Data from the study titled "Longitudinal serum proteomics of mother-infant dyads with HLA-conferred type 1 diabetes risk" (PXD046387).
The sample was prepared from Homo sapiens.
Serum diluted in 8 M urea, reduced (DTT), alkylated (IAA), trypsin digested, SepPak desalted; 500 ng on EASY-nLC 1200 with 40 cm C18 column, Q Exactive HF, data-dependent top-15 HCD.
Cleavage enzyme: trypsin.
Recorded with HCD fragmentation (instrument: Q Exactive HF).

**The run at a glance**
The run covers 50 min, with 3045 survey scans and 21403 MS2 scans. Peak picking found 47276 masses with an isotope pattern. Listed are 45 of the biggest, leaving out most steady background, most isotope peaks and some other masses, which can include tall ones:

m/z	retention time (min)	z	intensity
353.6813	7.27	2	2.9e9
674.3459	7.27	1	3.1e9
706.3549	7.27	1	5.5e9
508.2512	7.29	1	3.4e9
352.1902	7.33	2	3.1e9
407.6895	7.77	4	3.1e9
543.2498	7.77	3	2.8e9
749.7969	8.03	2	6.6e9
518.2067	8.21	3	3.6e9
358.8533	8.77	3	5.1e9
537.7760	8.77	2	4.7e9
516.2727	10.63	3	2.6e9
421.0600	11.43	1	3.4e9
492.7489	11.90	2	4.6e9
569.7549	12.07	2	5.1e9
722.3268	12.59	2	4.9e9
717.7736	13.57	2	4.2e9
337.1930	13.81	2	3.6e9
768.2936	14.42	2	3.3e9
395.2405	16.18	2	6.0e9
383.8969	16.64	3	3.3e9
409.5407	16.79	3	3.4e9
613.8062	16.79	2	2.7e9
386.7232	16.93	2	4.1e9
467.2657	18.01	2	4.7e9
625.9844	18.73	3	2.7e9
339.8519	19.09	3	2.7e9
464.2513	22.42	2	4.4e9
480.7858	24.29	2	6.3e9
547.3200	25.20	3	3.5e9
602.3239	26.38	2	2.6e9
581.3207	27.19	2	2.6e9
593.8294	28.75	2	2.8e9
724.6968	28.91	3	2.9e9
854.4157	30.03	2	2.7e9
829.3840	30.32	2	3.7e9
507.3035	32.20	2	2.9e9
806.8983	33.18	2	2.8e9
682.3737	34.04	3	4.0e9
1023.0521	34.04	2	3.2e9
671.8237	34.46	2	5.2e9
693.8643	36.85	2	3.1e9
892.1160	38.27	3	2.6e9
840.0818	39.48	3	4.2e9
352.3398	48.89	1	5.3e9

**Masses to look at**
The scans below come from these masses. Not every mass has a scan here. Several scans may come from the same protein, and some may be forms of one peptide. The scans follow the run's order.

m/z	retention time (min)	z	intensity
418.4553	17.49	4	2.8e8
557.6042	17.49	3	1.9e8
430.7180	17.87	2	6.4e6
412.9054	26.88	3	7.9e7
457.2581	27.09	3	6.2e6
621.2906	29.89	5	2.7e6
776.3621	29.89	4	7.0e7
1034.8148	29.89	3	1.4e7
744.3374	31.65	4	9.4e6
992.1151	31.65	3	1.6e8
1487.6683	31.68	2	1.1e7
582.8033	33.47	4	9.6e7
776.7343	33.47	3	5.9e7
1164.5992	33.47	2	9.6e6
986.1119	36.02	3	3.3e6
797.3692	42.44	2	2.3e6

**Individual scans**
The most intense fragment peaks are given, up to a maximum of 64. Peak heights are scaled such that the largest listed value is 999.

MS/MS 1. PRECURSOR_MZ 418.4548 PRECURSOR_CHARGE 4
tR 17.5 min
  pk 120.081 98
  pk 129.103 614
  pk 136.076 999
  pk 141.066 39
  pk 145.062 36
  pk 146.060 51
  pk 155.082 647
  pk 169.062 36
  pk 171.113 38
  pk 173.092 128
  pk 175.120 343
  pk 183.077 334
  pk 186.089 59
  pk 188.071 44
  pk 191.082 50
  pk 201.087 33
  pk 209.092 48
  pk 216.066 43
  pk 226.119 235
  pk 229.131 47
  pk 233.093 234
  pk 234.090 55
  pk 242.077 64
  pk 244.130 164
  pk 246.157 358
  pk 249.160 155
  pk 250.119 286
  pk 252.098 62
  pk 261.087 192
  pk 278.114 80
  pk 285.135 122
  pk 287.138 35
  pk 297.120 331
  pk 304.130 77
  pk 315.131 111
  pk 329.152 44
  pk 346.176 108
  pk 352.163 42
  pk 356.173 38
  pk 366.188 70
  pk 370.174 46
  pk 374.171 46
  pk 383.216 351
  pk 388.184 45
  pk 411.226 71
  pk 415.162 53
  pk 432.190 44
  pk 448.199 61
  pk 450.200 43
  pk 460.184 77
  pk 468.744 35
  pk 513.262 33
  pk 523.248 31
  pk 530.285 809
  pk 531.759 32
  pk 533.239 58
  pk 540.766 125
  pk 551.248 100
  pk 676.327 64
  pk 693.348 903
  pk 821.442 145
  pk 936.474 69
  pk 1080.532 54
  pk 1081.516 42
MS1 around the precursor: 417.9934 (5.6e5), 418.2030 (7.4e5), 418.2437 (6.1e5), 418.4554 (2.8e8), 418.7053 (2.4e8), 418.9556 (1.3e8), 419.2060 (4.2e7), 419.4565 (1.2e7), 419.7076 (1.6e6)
Best match: EANYIGSDKYFHAR [99%]
Protein: Serum amyloid A-1 protein (SAA1, P0DJI8) (or a close relative)
Identified fragments:
m/z 136.076: immonium Y
m/z 693.348: y5
m/z 530.285: y4
m/z 246.157: y2
m/z 383.216: y3
m/z 175.120: y1
m/z 183.077: b2-H2O
m/z 297.120: b3-H2O
m/z 250.119: int(NY-CO)
m/z 244.130: int(DK)
m/z 821.442: y6
m/z 173.092: a2
m/z 540.766: y9(2+)
m/z 285.135: int(FH)
m/z 315.131: b3
m/z 120.081: immonium F
m/z 278.114: int(NY)
m/z 460.184: b4-H2O
m/z 411.226: y6(2+)
m/z 366.188: y3-NH3
m/z 936.474: y7
m/z 676.327: y5-NH3
m/z 448.199: int(YFH)
m/z 186.089: int(AN)
m/z 1080.532: y9
m/z 229.131: y2-NH3
m/z 388.184: int(GSDK)
m/z 356.173: int(FHA)
m/z 171.113: int(IG)
m/z 145.062: int(GS)
m/z 287.138: a3
m/z 468.744: y7(2+)
m/z 201.087: b2
m/z 513.262: y4-NH3
m/z 531.759: y9-H2O(2+)

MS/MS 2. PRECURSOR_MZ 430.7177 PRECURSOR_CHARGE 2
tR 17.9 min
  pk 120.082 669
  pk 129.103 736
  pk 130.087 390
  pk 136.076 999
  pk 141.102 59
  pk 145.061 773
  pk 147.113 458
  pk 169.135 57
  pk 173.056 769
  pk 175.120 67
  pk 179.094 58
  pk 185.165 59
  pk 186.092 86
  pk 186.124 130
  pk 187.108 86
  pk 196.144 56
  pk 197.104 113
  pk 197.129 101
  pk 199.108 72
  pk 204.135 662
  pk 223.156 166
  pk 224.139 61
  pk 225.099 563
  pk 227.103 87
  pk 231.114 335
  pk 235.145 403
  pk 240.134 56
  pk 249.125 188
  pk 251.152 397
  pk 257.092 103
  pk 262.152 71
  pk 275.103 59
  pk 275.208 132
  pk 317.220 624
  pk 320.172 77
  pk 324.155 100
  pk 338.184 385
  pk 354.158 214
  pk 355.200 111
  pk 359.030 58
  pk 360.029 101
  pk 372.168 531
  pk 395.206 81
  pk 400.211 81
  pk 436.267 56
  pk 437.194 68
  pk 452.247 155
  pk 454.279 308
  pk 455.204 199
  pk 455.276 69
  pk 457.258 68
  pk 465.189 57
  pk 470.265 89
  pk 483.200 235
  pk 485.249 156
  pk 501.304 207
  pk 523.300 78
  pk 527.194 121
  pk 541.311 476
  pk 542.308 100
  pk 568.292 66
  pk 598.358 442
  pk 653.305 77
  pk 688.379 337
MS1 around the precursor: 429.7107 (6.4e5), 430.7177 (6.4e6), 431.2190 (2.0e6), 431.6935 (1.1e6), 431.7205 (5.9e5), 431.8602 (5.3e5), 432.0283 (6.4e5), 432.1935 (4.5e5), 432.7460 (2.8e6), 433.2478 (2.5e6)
Best match: (carb)-EFSHLGK [90%]
Protein: Vitamin D-binding protein (GC, P02774)
Identified fragments:
m/z 145.061: a1
m/z 173.056: b1
m/z 129.103: y1-H2O
m/z 120.082: immonium F
m/z 204.135: y2
m/z 317.220: y3
m/z 372.168: int(FSH)
m/z 541.311: y5
m/z 147.113: y1
m/z 130.087: y1-NH3
m/z 338.184: int(SHL)
m/z 688.379: y6
m/z 454.279: y4
m/z 354.158: int(FSH-H2O)
m/z 186.124: y2-H2O
m/z 187.108: y2-NH3
m/z 395.206: int(SHLG)
m/z 523.300: y5-H2O
m/z 320.172: int(SHL-H2O)
m/z 262.152: y5-H2O(2+)
m/z 436.267: y4-H2O

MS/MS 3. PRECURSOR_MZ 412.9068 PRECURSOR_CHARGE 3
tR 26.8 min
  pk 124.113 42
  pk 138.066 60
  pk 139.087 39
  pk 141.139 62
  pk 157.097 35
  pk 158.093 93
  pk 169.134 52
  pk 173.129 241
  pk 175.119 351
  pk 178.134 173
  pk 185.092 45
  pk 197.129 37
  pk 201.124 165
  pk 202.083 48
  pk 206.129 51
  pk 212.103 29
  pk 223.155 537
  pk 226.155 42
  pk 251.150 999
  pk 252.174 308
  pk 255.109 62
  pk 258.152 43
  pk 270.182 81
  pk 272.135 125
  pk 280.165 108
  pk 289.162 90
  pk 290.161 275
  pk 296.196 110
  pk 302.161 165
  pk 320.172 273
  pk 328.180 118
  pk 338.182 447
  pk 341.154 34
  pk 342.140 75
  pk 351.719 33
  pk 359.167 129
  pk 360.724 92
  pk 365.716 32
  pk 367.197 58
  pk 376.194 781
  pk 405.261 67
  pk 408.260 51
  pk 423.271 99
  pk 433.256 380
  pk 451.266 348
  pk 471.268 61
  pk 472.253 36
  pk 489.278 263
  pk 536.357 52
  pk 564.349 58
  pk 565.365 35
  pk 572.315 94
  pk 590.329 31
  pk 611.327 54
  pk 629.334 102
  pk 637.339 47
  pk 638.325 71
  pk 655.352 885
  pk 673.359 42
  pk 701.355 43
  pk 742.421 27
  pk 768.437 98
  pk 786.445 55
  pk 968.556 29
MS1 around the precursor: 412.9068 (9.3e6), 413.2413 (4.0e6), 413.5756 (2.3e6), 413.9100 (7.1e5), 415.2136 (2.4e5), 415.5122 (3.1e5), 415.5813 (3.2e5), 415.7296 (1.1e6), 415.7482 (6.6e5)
Best match: no confident match

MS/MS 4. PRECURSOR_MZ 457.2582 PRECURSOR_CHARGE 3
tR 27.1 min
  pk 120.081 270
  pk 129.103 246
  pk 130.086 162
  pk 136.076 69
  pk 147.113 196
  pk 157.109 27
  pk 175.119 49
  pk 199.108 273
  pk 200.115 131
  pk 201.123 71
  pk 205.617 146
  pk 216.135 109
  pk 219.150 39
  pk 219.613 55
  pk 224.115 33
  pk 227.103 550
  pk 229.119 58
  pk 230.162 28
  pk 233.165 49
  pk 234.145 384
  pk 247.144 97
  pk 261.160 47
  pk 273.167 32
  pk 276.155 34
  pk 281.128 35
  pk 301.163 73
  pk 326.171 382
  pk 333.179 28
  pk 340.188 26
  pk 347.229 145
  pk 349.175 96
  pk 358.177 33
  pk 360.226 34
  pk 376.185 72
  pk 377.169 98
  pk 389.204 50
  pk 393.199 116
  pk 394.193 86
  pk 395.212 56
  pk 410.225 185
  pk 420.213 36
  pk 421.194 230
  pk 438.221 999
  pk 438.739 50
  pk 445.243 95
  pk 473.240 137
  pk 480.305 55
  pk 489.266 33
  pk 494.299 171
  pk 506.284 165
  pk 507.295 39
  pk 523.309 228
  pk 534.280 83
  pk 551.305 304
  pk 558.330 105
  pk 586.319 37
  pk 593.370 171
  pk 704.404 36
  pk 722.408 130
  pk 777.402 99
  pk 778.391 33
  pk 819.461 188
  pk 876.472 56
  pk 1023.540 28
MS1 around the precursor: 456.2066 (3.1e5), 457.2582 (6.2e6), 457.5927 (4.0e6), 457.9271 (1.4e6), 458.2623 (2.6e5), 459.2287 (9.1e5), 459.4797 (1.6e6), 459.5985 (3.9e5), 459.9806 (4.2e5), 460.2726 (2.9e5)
Best match: (carb)-RTHLPEVFLSK [80%] / other [20%]
Protein: Vitamin D-binding protein (GC, P02774), if the peptide is right
Identified fragments:
m/z 438.221: b3
m/z 227.103: int(PE)
m/z 234.145: y2
m/z 326.171: int(PEV)
m/z 551.305: b4
m/z 199.108: int(PE-CO)
m/z 120.081: immonium F
m/z 129.103: y1-H2O
m/z 421.194: b3-NH3
m/z 523.309: a4
m/z 147.113: y1
m/z 819.461: y7
m/z 410.225: a3
m/z 494.299: y4
m/z 593.370: y5
m/z 130.086: y1-NH3
m/z 347.229: y3
m/z 473.240: int(PEVF)
m/z 200.115: b1
m/z 722.408: y6
m/z 216.135: y2-H2O
m/z 777.402: b6
m/z 247.144: int(VF)
m/z 534.280: b4-NH3
m/z 301.163: b2
m/z 376.185: int(EVF)
m/z 201.123: int(LS)
m/z 229.119: int(EV)
m/z 876.472: b7
m/z 219.613: b3(2+)
m/z 438.739: b7(2+)
m/z 389.204: b6(2+)
m/z 233.165: int(FL-CO)
m/z 261.160: int(FL)
m/z 219.150: int(VF-CO)
m/z 704.404: y6-H2O
m/z 420.213: b3-H2O
m/z 276.155: b4(2+)
m/z 360.226: int(VFL)
m/z 358.177: int(EVF-H2O)
m/z 273.167: a2
m/z 1023.540: b8
m/z 340.188: int(LPE)

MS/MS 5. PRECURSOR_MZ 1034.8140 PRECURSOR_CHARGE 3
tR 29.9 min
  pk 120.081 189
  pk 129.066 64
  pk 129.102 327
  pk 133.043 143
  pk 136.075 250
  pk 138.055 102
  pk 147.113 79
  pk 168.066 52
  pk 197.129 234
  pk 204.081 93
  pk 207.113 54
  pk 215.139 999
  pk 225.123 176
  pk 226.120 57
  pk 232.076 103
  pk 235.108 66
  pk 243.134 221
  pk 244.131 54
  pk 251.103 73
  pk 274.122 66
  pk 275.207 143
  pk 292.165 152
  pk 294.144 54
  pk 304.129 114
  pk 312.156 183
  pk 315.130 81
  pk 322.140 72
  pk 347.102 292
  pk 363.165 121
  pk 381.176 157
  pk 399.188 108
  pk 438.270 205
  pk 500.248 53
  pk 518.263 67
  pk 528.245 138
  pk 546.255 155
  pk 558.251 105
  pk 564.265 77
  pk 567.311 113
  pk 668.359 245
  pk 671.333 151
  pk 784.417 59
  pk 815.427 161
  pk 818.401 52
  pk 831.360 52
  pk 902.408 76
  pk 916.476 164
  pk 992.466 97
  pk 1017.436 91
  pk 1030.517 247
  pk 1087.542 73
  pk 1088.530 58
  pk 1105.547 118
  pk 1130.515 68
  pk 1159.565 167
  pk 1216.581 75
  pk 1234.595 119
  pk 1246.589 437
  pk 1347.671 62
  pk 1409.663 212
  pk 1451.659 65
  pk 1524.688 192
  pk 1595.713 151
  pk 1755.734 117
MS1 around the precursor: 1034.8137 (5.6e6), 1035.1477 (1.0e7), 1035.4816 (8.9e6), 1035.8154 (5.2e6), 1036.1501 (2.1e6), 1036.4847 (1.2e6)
Best match: ELSSFIDKGQELC(cam)ADYSENTFTEYKK [99%]
Protein: Vitamin D-binding protein (GC, P02774)
Identified fragments:
m/z 215.139: a2
m/z 1246.589: y10
m/z 129.102: y1-H2O
m/z 347.102: int(C(cam)AD)
m/z 136.075: immonium Y
m/z 1030.517: y8
m/z 668.359: y5
m/z 243.134: b2
m/z 1409.663: y11
m/z 438.270: y3
m/z 1524.688: y12
m/z 120.081: immonium F
m/z 312.156: b3-H2O
m/z 225.123: b2-H2O
m/z 1159.565: y9
m/z 916.476: y7
m/z 815.427: y6
m/z 546.255: b5-H2O
m/z 292.165: int(YK)
m/z 1595.713: y13
m/z 133.043: immonium C(cam)
m/z 275.207: y2
m/z 363.165: int(NTF)
m/z 1234.595: b11
m/z 1105.547: b10
m/z 1755.734: y14
m/z 304.129: int(SSF-H2O)
m/z 567.311: y4
m/z 399.188: b4-H2O
m/z 232.076: int(C(cam)A)
m/z 204.081: int(C(cam)A-CO)
m/z 315.130: int(GQE)
m/z 147.113: y1
m/z 564.265: b5
m/z 1216.581: b11-H2O
m/z 251.103: int(YS)
m/z 1087.542: b10-H2O
m/z 322.140: int(SSF)
m/z 274.122: int(LC(cam))
m/z 235.108: int(SF)
m/z 1347.671: b12
m/z 1088.530: b10-NH3
m/z 207.113: int(SF-CO)

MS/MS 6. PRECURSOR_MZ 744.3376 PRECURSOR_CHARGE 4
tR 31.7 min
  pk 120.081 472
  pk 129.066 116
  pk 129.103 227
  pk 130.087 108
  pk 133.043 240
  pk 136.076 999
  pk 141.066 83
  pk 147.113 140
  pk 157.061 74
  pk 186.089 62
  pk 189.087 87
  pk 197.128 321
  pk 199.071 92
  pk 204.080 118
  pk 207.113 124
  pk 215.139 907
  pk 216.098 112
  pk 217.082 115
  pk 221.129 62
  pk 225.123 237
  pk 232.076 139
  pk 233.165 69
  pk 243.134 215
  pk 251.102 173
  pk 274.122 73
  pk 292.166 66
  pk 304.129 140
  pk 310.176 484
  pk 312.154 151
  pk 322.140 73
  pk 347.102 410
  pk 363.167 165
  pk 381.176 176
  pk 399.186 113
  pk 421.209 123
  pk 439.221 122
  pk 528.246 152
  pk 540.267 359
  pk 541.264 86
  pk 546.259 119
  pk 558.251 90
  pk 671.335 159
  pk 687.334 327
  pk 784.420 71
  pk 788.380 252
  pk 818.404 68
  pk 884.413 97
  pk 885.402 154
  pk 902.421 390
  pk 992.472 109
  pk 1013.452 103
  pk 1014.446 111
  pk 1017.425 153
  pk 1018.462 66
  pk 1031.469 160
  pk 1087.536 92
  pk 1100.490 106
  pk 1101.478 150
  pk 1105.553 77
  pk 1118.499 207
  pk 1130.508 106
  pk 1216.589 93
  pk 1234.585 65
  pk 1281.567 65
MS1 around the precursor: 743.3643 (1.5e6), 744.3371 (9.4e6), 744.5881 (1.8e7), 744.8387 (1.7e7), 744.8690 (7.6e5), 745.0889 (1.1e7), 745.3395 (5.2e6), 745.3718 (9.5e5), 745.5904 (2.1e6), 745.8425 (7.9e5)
Relative to scan 5, the neutral mass is about 128.10 Da lighter. The peaks in common include that scan's b2, b10, b11 and y1. Shifted by that mass: that scan's y3 to 310.176 (y2 here), y4 to 439.221 (y3 here), y5 to 540.267 (y4 here), y6 to 687.334 (y5 here), y7 to 788.380 (y6 here).
Best match: ELSSFIDKGQELC(cam)ADYSENTFTEYK [99%]
Protein: Vitamin D-binding protein (GC, P02774)
Identified fragments:
m/z 136.076: immonium Y
m/z 215.139: a2
m/z 310.176: y2
m/z 120.081: immonium F
m/z 347.102: int(C(cam)AD)
m/z 902.421: y7
m/z 540.267: y4
m/z 687.334: y5
m/z 788.380: y6
m/z 133.043: immonium C(cam)
m/z 225.123: b2-H2O
m/z 129.103: y1-H2O
m/z 243.134: b2
m/z 1118.499: y9
m/z 251.102: int(YS)
m/z 363.167: int(NTF)
m/z 1031.469: y8
m/z 885.402: y7-NH3
m/z 312.154: b3-H2O
m/z 1101.478: y9-NH3
m/z 304.129: int(SSF-H2O)
m/z 147.113: y1
m/z 232.076: int(C(cam)A)
m/z 421.209: y3-H2O
m/z 439.221: y3
m/z 546.259: b5-H2O
m/z 204.080: int(C(cam)A-CO)
m/z 217.082: int(SE)
m/z 399.186: b4-H2O
m/z 216.098: int(NT)
m/z 1014.446: y8-NH3
m/z 130.087: y1-NH3
m/z 1100.490: y9-H2O
m/z 1013.452: y8-H2O
m/z 884.413: y7-H2O
m/z 1216.589: b11-H2O
m/z 199.071: int(SE-H2O)
m/z 1087.536: b10-H2O
m/z 189.087: int(SE-CO)
m/z 1105.553: b10
m/z 322.140: int(SSF)
m/z 274.122: int(LC(cam))
m/z 292.166: y2-H2O
m/z 1234.585: b11
m/z 1281.567: y10
m/z 186.089: int(GQ)

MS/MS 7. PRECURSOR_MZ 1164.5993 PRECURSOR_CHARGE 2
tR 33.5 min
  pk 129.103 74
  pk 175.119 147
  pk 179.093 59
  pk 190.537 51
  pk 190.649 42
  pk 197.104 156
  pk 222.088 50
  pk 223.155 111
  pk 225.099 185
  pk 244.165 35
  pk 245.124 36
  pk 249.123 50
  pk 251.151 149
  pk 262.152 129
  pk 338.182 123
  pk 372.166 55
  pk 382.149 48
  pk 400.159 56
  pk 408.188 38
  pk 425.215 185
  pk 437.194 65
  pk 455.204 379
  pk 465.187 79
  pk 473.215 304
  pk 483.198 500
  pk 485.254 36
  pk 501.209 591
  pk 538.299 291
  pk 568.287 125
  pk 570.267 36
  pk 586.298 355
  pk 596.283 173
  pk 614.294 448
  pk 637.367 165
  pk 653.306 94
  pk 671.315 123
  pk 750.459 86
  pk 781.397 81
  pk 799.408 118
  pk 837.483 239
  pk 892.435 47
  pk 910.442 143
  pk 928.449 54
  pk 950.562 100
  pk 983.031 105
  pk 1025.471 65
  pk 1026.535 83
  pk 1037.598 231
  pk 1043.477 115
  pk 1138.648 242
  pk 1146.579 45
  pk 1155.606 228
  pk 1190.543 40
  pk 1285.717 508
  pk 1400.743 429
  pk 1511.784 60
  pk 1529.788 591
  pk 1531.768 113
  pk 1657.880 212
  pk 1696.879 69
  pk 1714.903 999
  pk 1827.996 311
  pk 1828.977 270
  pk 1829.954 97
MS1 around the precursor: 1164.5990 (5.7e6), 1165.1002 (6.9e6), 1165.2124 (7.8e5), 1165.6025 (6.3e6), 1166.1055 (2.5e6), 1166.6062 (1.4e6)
Best match: EFSHLGKEDFTSLSLVLYSR [99%]
Protein: Vitamin D-binding protein (GC, P02774)
Identified fragments:
m/z 1714.903: y15
m/z 1529.788: y13
m/z 501.209: b4
m/z 1285.717: y11
m/z 483.198: b4-H2O
m/z 614.294: b5
m/z 1400.743: y12
m/z 586.298: a5
m/z 1827.996: y16
m/z 473.215: a4
m/z 538.299: y4
m/z 1138.648: y10
m/z 837.483: y7
m/z 1037.598: y9
m/z 1657.880: y14
m/z 425.215: y3
m/z 225.099: int(SH)
m/z 596.283: b5-H2O
m/z 637.367: y5
m/z 197.104: int(SH-CO)
m/z 251.151: int(HL)
m/z 175.119: y1
m/z 910.442: b8-H2O
m/z 262.152: y2
m/z 338.182: int(SHL)
m/z 671.315: b6
m/z 799.408: b7
m/z 1043.477: b9
m/z 223.155: int(HL-CO)
m/z 983.031: y17(2+)
m/z 950.562: y8
m/z 653.306: b6-H2O
m/z 1026.535: y18(2+)
m/z 781.397: b7-H2O
m/z 1696.879: y15-H2O
m/z 1025.471: b9-H2O
m/z 1511.784: y13-H2O
m/z 372.166: int(FSH)
m/z 928.449: b8
m/z 249.123: a2
m/z 1190.543: b10
m/z 408.188: y3-NH3
m/z 245.124: y2-NH3
m/z 485.254: int(FSHL)

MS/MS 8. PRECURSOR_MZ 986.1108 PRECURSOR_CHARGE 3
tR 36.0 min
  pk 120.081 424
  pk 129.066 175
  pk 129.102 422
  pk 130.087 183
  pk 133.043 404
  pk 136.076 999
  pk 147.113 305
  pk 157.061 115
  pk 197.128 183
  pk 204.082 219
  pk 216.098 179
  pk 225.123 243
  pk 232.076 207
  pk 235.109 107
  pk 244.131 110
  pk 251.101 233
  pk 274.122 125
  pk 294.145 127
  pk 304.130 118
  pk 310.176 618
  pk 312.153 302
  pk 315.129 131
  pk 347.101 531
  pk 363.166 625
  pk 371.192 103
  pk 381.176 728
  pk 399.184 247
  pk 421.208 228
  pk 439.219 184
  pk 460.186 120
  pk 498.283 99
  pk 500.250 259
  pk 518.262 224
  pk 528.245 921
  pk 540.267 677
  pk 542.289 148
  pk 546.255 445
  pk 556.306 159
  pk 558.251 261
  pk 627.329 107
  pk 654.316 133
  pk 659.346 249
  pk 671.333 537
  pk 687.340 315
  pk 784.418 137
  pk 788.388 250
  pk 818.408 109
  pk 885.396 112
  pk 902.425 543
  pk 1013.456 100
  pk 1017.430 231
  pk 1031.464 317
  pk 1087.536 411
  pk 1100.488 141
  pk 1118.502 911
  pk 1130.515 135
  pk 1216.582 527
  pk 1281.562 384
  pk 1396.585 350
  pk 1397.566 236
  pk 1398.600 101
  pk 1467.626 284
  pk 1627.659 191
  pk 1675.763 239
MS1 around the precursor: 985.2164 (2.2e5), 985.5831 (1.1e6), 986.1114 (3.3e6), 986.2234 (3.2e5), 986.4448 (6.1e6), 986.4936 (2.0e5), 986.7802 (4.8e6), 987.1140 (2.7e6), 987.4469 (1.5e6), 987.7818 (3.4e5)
Relative to scan 6, this peptide measures about 18.01 Da lighter. Shared peaks include scan 6's y3, y4, y5, y6, y7, y8, y9 and y10. Shifted by that mass: that scan's b2 to 225.123, b10 to 1087.536, b11 to 1216.582.
Best match: (pyro)-ELSSFIDKGQELC(cam)ADYSENTFTEYK [75%] / other [25%]
Protein: Vitamin D-binding protein (GC, P02774), if the peptide is right
Identified fragments:
m/z 136.076: immonium Y
m/z 528.245: b5-H2O
m/z 1118.502: y9
m/z 381.176: b4-H2O
m/z 540.267: y4
m/z 363.166: int(NTF)
m/z 310.176: y2
m/z 902.425: y7
m/z 347.101: int(C(cam)AD)
m/z 1216.582: b11
m/z 546.255: b5
m/z 120.081: immonium F
m/z 129.102: y1-H2O
m/z 1087.536: b10
m/z 133.043: immonium C(cam)
m/z 1281.562: y10
m/z 1396.585: y11
m/z 1031.464: y8
m/z 687.340: y5
m/z 147.113: y1
m/z 312.153: b3
m/z 1467.626: y12
m/z 788.388: y6
m/z 659.346: b6
m/z 399.184: b4
m/z 225.123: b2
m/z 1675.763: b15
m/z 251.101: int(YS)
m/z 421.208: y3-H2O
m/z 518.262: a5
m/z 204.082: int(C(cam)A-CO)
m/z 232.076: int(C(cam)A)
m/z 1627.659: y13
m/z 439.219: y3
m/z 130.087: y1-NH3
m/z 197.128: a2
m/z 216.098: int(NT)
m/z 1100.488: y9-H2O
m/z 315.129: int(GQE)
m/z 294.145: b3-H2O
m/z 274.122: int(LC(cam))
m/z 460.186: int(LC(cam)AD)
m/z 885.396: y7-NH3
m/z 244.131: int(DK)
m/z 235.109: int(SF)
m/z 371.192: a4
m/z 1013.456: y8-H2O

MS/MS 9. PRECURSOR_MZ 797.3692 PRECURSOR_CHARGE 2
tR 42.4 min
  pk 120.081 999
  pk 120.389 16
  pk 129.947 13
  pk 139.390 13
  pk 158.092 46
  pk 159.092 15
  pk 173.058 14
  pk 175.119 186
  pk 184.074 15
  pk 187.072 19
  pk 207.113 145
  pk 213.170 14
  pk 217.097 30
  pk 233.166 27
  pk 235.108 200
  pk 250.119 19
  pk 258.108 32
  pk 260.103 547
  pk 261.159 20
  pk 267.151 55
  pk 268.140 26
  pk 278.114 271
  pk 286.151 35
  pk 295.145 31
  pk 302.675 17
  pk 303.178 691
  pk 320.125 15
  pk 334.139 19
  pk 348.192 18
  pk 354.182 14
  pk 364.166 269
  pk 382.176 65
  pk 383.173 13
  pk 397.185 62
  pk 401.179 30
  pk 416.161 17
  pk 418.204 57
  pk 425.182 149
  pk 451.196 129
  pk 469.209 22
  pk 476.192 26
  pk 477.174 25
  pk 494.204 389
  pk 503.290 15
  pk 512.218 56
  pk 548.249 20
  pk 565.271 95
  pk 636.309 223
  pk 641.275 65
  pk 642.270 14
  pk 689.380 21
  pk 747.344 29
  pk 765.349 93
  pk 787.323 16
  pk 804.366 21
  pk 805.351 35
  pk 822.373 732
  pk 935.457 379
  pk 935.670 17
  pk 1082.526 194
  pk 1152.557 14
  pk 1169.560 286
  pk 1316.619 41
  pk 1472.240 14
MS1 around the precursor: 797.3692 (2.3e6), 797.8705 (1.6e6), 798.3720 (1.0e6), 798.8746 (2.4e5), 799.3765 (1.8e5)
Best match: (carb)-SFFSFLGEAFDGAR [90%]
Protein: Serum amyloid A-1 protein (SAA1, P0DJI8) (or a close relative)
Identified fragments:
m/z 120.081: immonium F
m/z 822.373: y8
m/z 303.178: y3
m/z 260.103: b2-H2O
m/z 494.204: b4-H2O
m/z 935.457: y9
m/z 1169.560: y11
m/z 278.114: b2
m/z 364.166: int(FFS-H2O)
m/z 636.309: y6
m/z 235.108: int(FS)
m/z 1082.526: y10
m/z 175.119: y1
m/z 425.182: b3
m/z 207.113: int(FS-CO)
m/z 565.271: y5
m/z 765.349: y7
m/z 641.275: b5-H2O
m/z 382.176: int(FFS)
m/z 397.185: a3
m/z 418.204: y4
m/z 512.218: b4
m/z 267.151: int(FF-CO)
m/z 158.092: y1-NH3
m/z 1316.619: y12
m/z 805.351: y8-NH3
m/z 286.151: y3-NH3
m/z 258.108: int(GEA)
m/z 295.145: int(FF)
m/z 401.179: y4-NH3
m/z 217.097: int(FS-H2O)
m/z 747.344: y7-H2O
m/z 233.166: int(FL-CO)
m/z 804.366: y8-H2O
m/z 548.249: y5-NH3
m/z 261.159: int(FL)
m/z 250.119: a2
m/z 334.139: int(AFD)
m/z 187.072: int(GE)
m/z 348.192: int(SFL)
m/z 320.125: int(FDG)

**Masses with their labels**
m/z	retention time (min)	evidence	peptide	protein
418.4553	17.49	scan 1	EANYIGSDKYFHAR	SAA1 (or a close relative)
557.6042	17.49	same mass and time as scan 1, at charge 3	EANYIGSDKYFHAR	SAA1 (or a close relative)
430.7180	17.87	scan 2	(carb)-EFSHLGK	GC
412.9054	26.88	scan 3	unlabelled	-
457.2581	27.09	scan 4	(carb)-RTHLPEVFLSK (uncertain)	GC, if the peptide is right
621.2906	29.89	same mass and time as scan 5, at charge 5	ELSSFIDKGQELC(cam)ADYSENTFTEYKK	GC
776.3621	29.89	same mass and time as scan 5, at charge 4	ELSSFIDKGQELC(cam)ADYSENTFTEYKK	GC
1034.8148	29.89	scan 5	ELSSFIDKGQELC(cam)ADYSENTFTEYKK	GC
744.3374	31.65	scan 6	ELSSFIDKGQELC(cam)ADYSENTFTEYK	GC
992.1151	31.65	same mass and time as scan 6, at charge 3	ELSSFIDKGQELC(cam)ADYSENTFTEYK	GC
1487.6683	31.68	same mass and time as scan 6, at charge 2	ELSSFIDKGQELC(cam)ADYSENTFTEYK	GC
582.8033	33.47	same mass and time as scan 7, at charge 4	EFSHLGKEDFTSLSLVLYSR	GC
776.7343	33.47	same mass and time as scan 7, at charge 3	EFSHLGKEDFTSLSLVLYSR	GC
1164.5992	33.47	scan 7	EFSHLGKEDFTSLSLVLYSR	GC
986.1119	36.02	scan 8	(pyro)-ELSSFIDKGQELC(cam)ADYSENTFTEYK (uncertain)	GC, if the peptide is right
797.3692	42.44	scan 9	(carb)-SFFSFLGEAFDGAR	SAA1 (or a close relative)

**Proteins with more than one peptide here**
- Scans 1 and 9: 2 peptides of Serum amyloid A-1 protein (SAA1, P0DJI8). These scans cover residues 20-33 and 44-57 of its 122 residues. Each could also come from a close relative.
- Scans 2, 5, 6 and 7: 4 peptides of Vitamin D-binding protein (GC, P02774). These scans cover residues 31-50 and 395-420 of its 474 residues. Scans 4 and 8 may belong here too.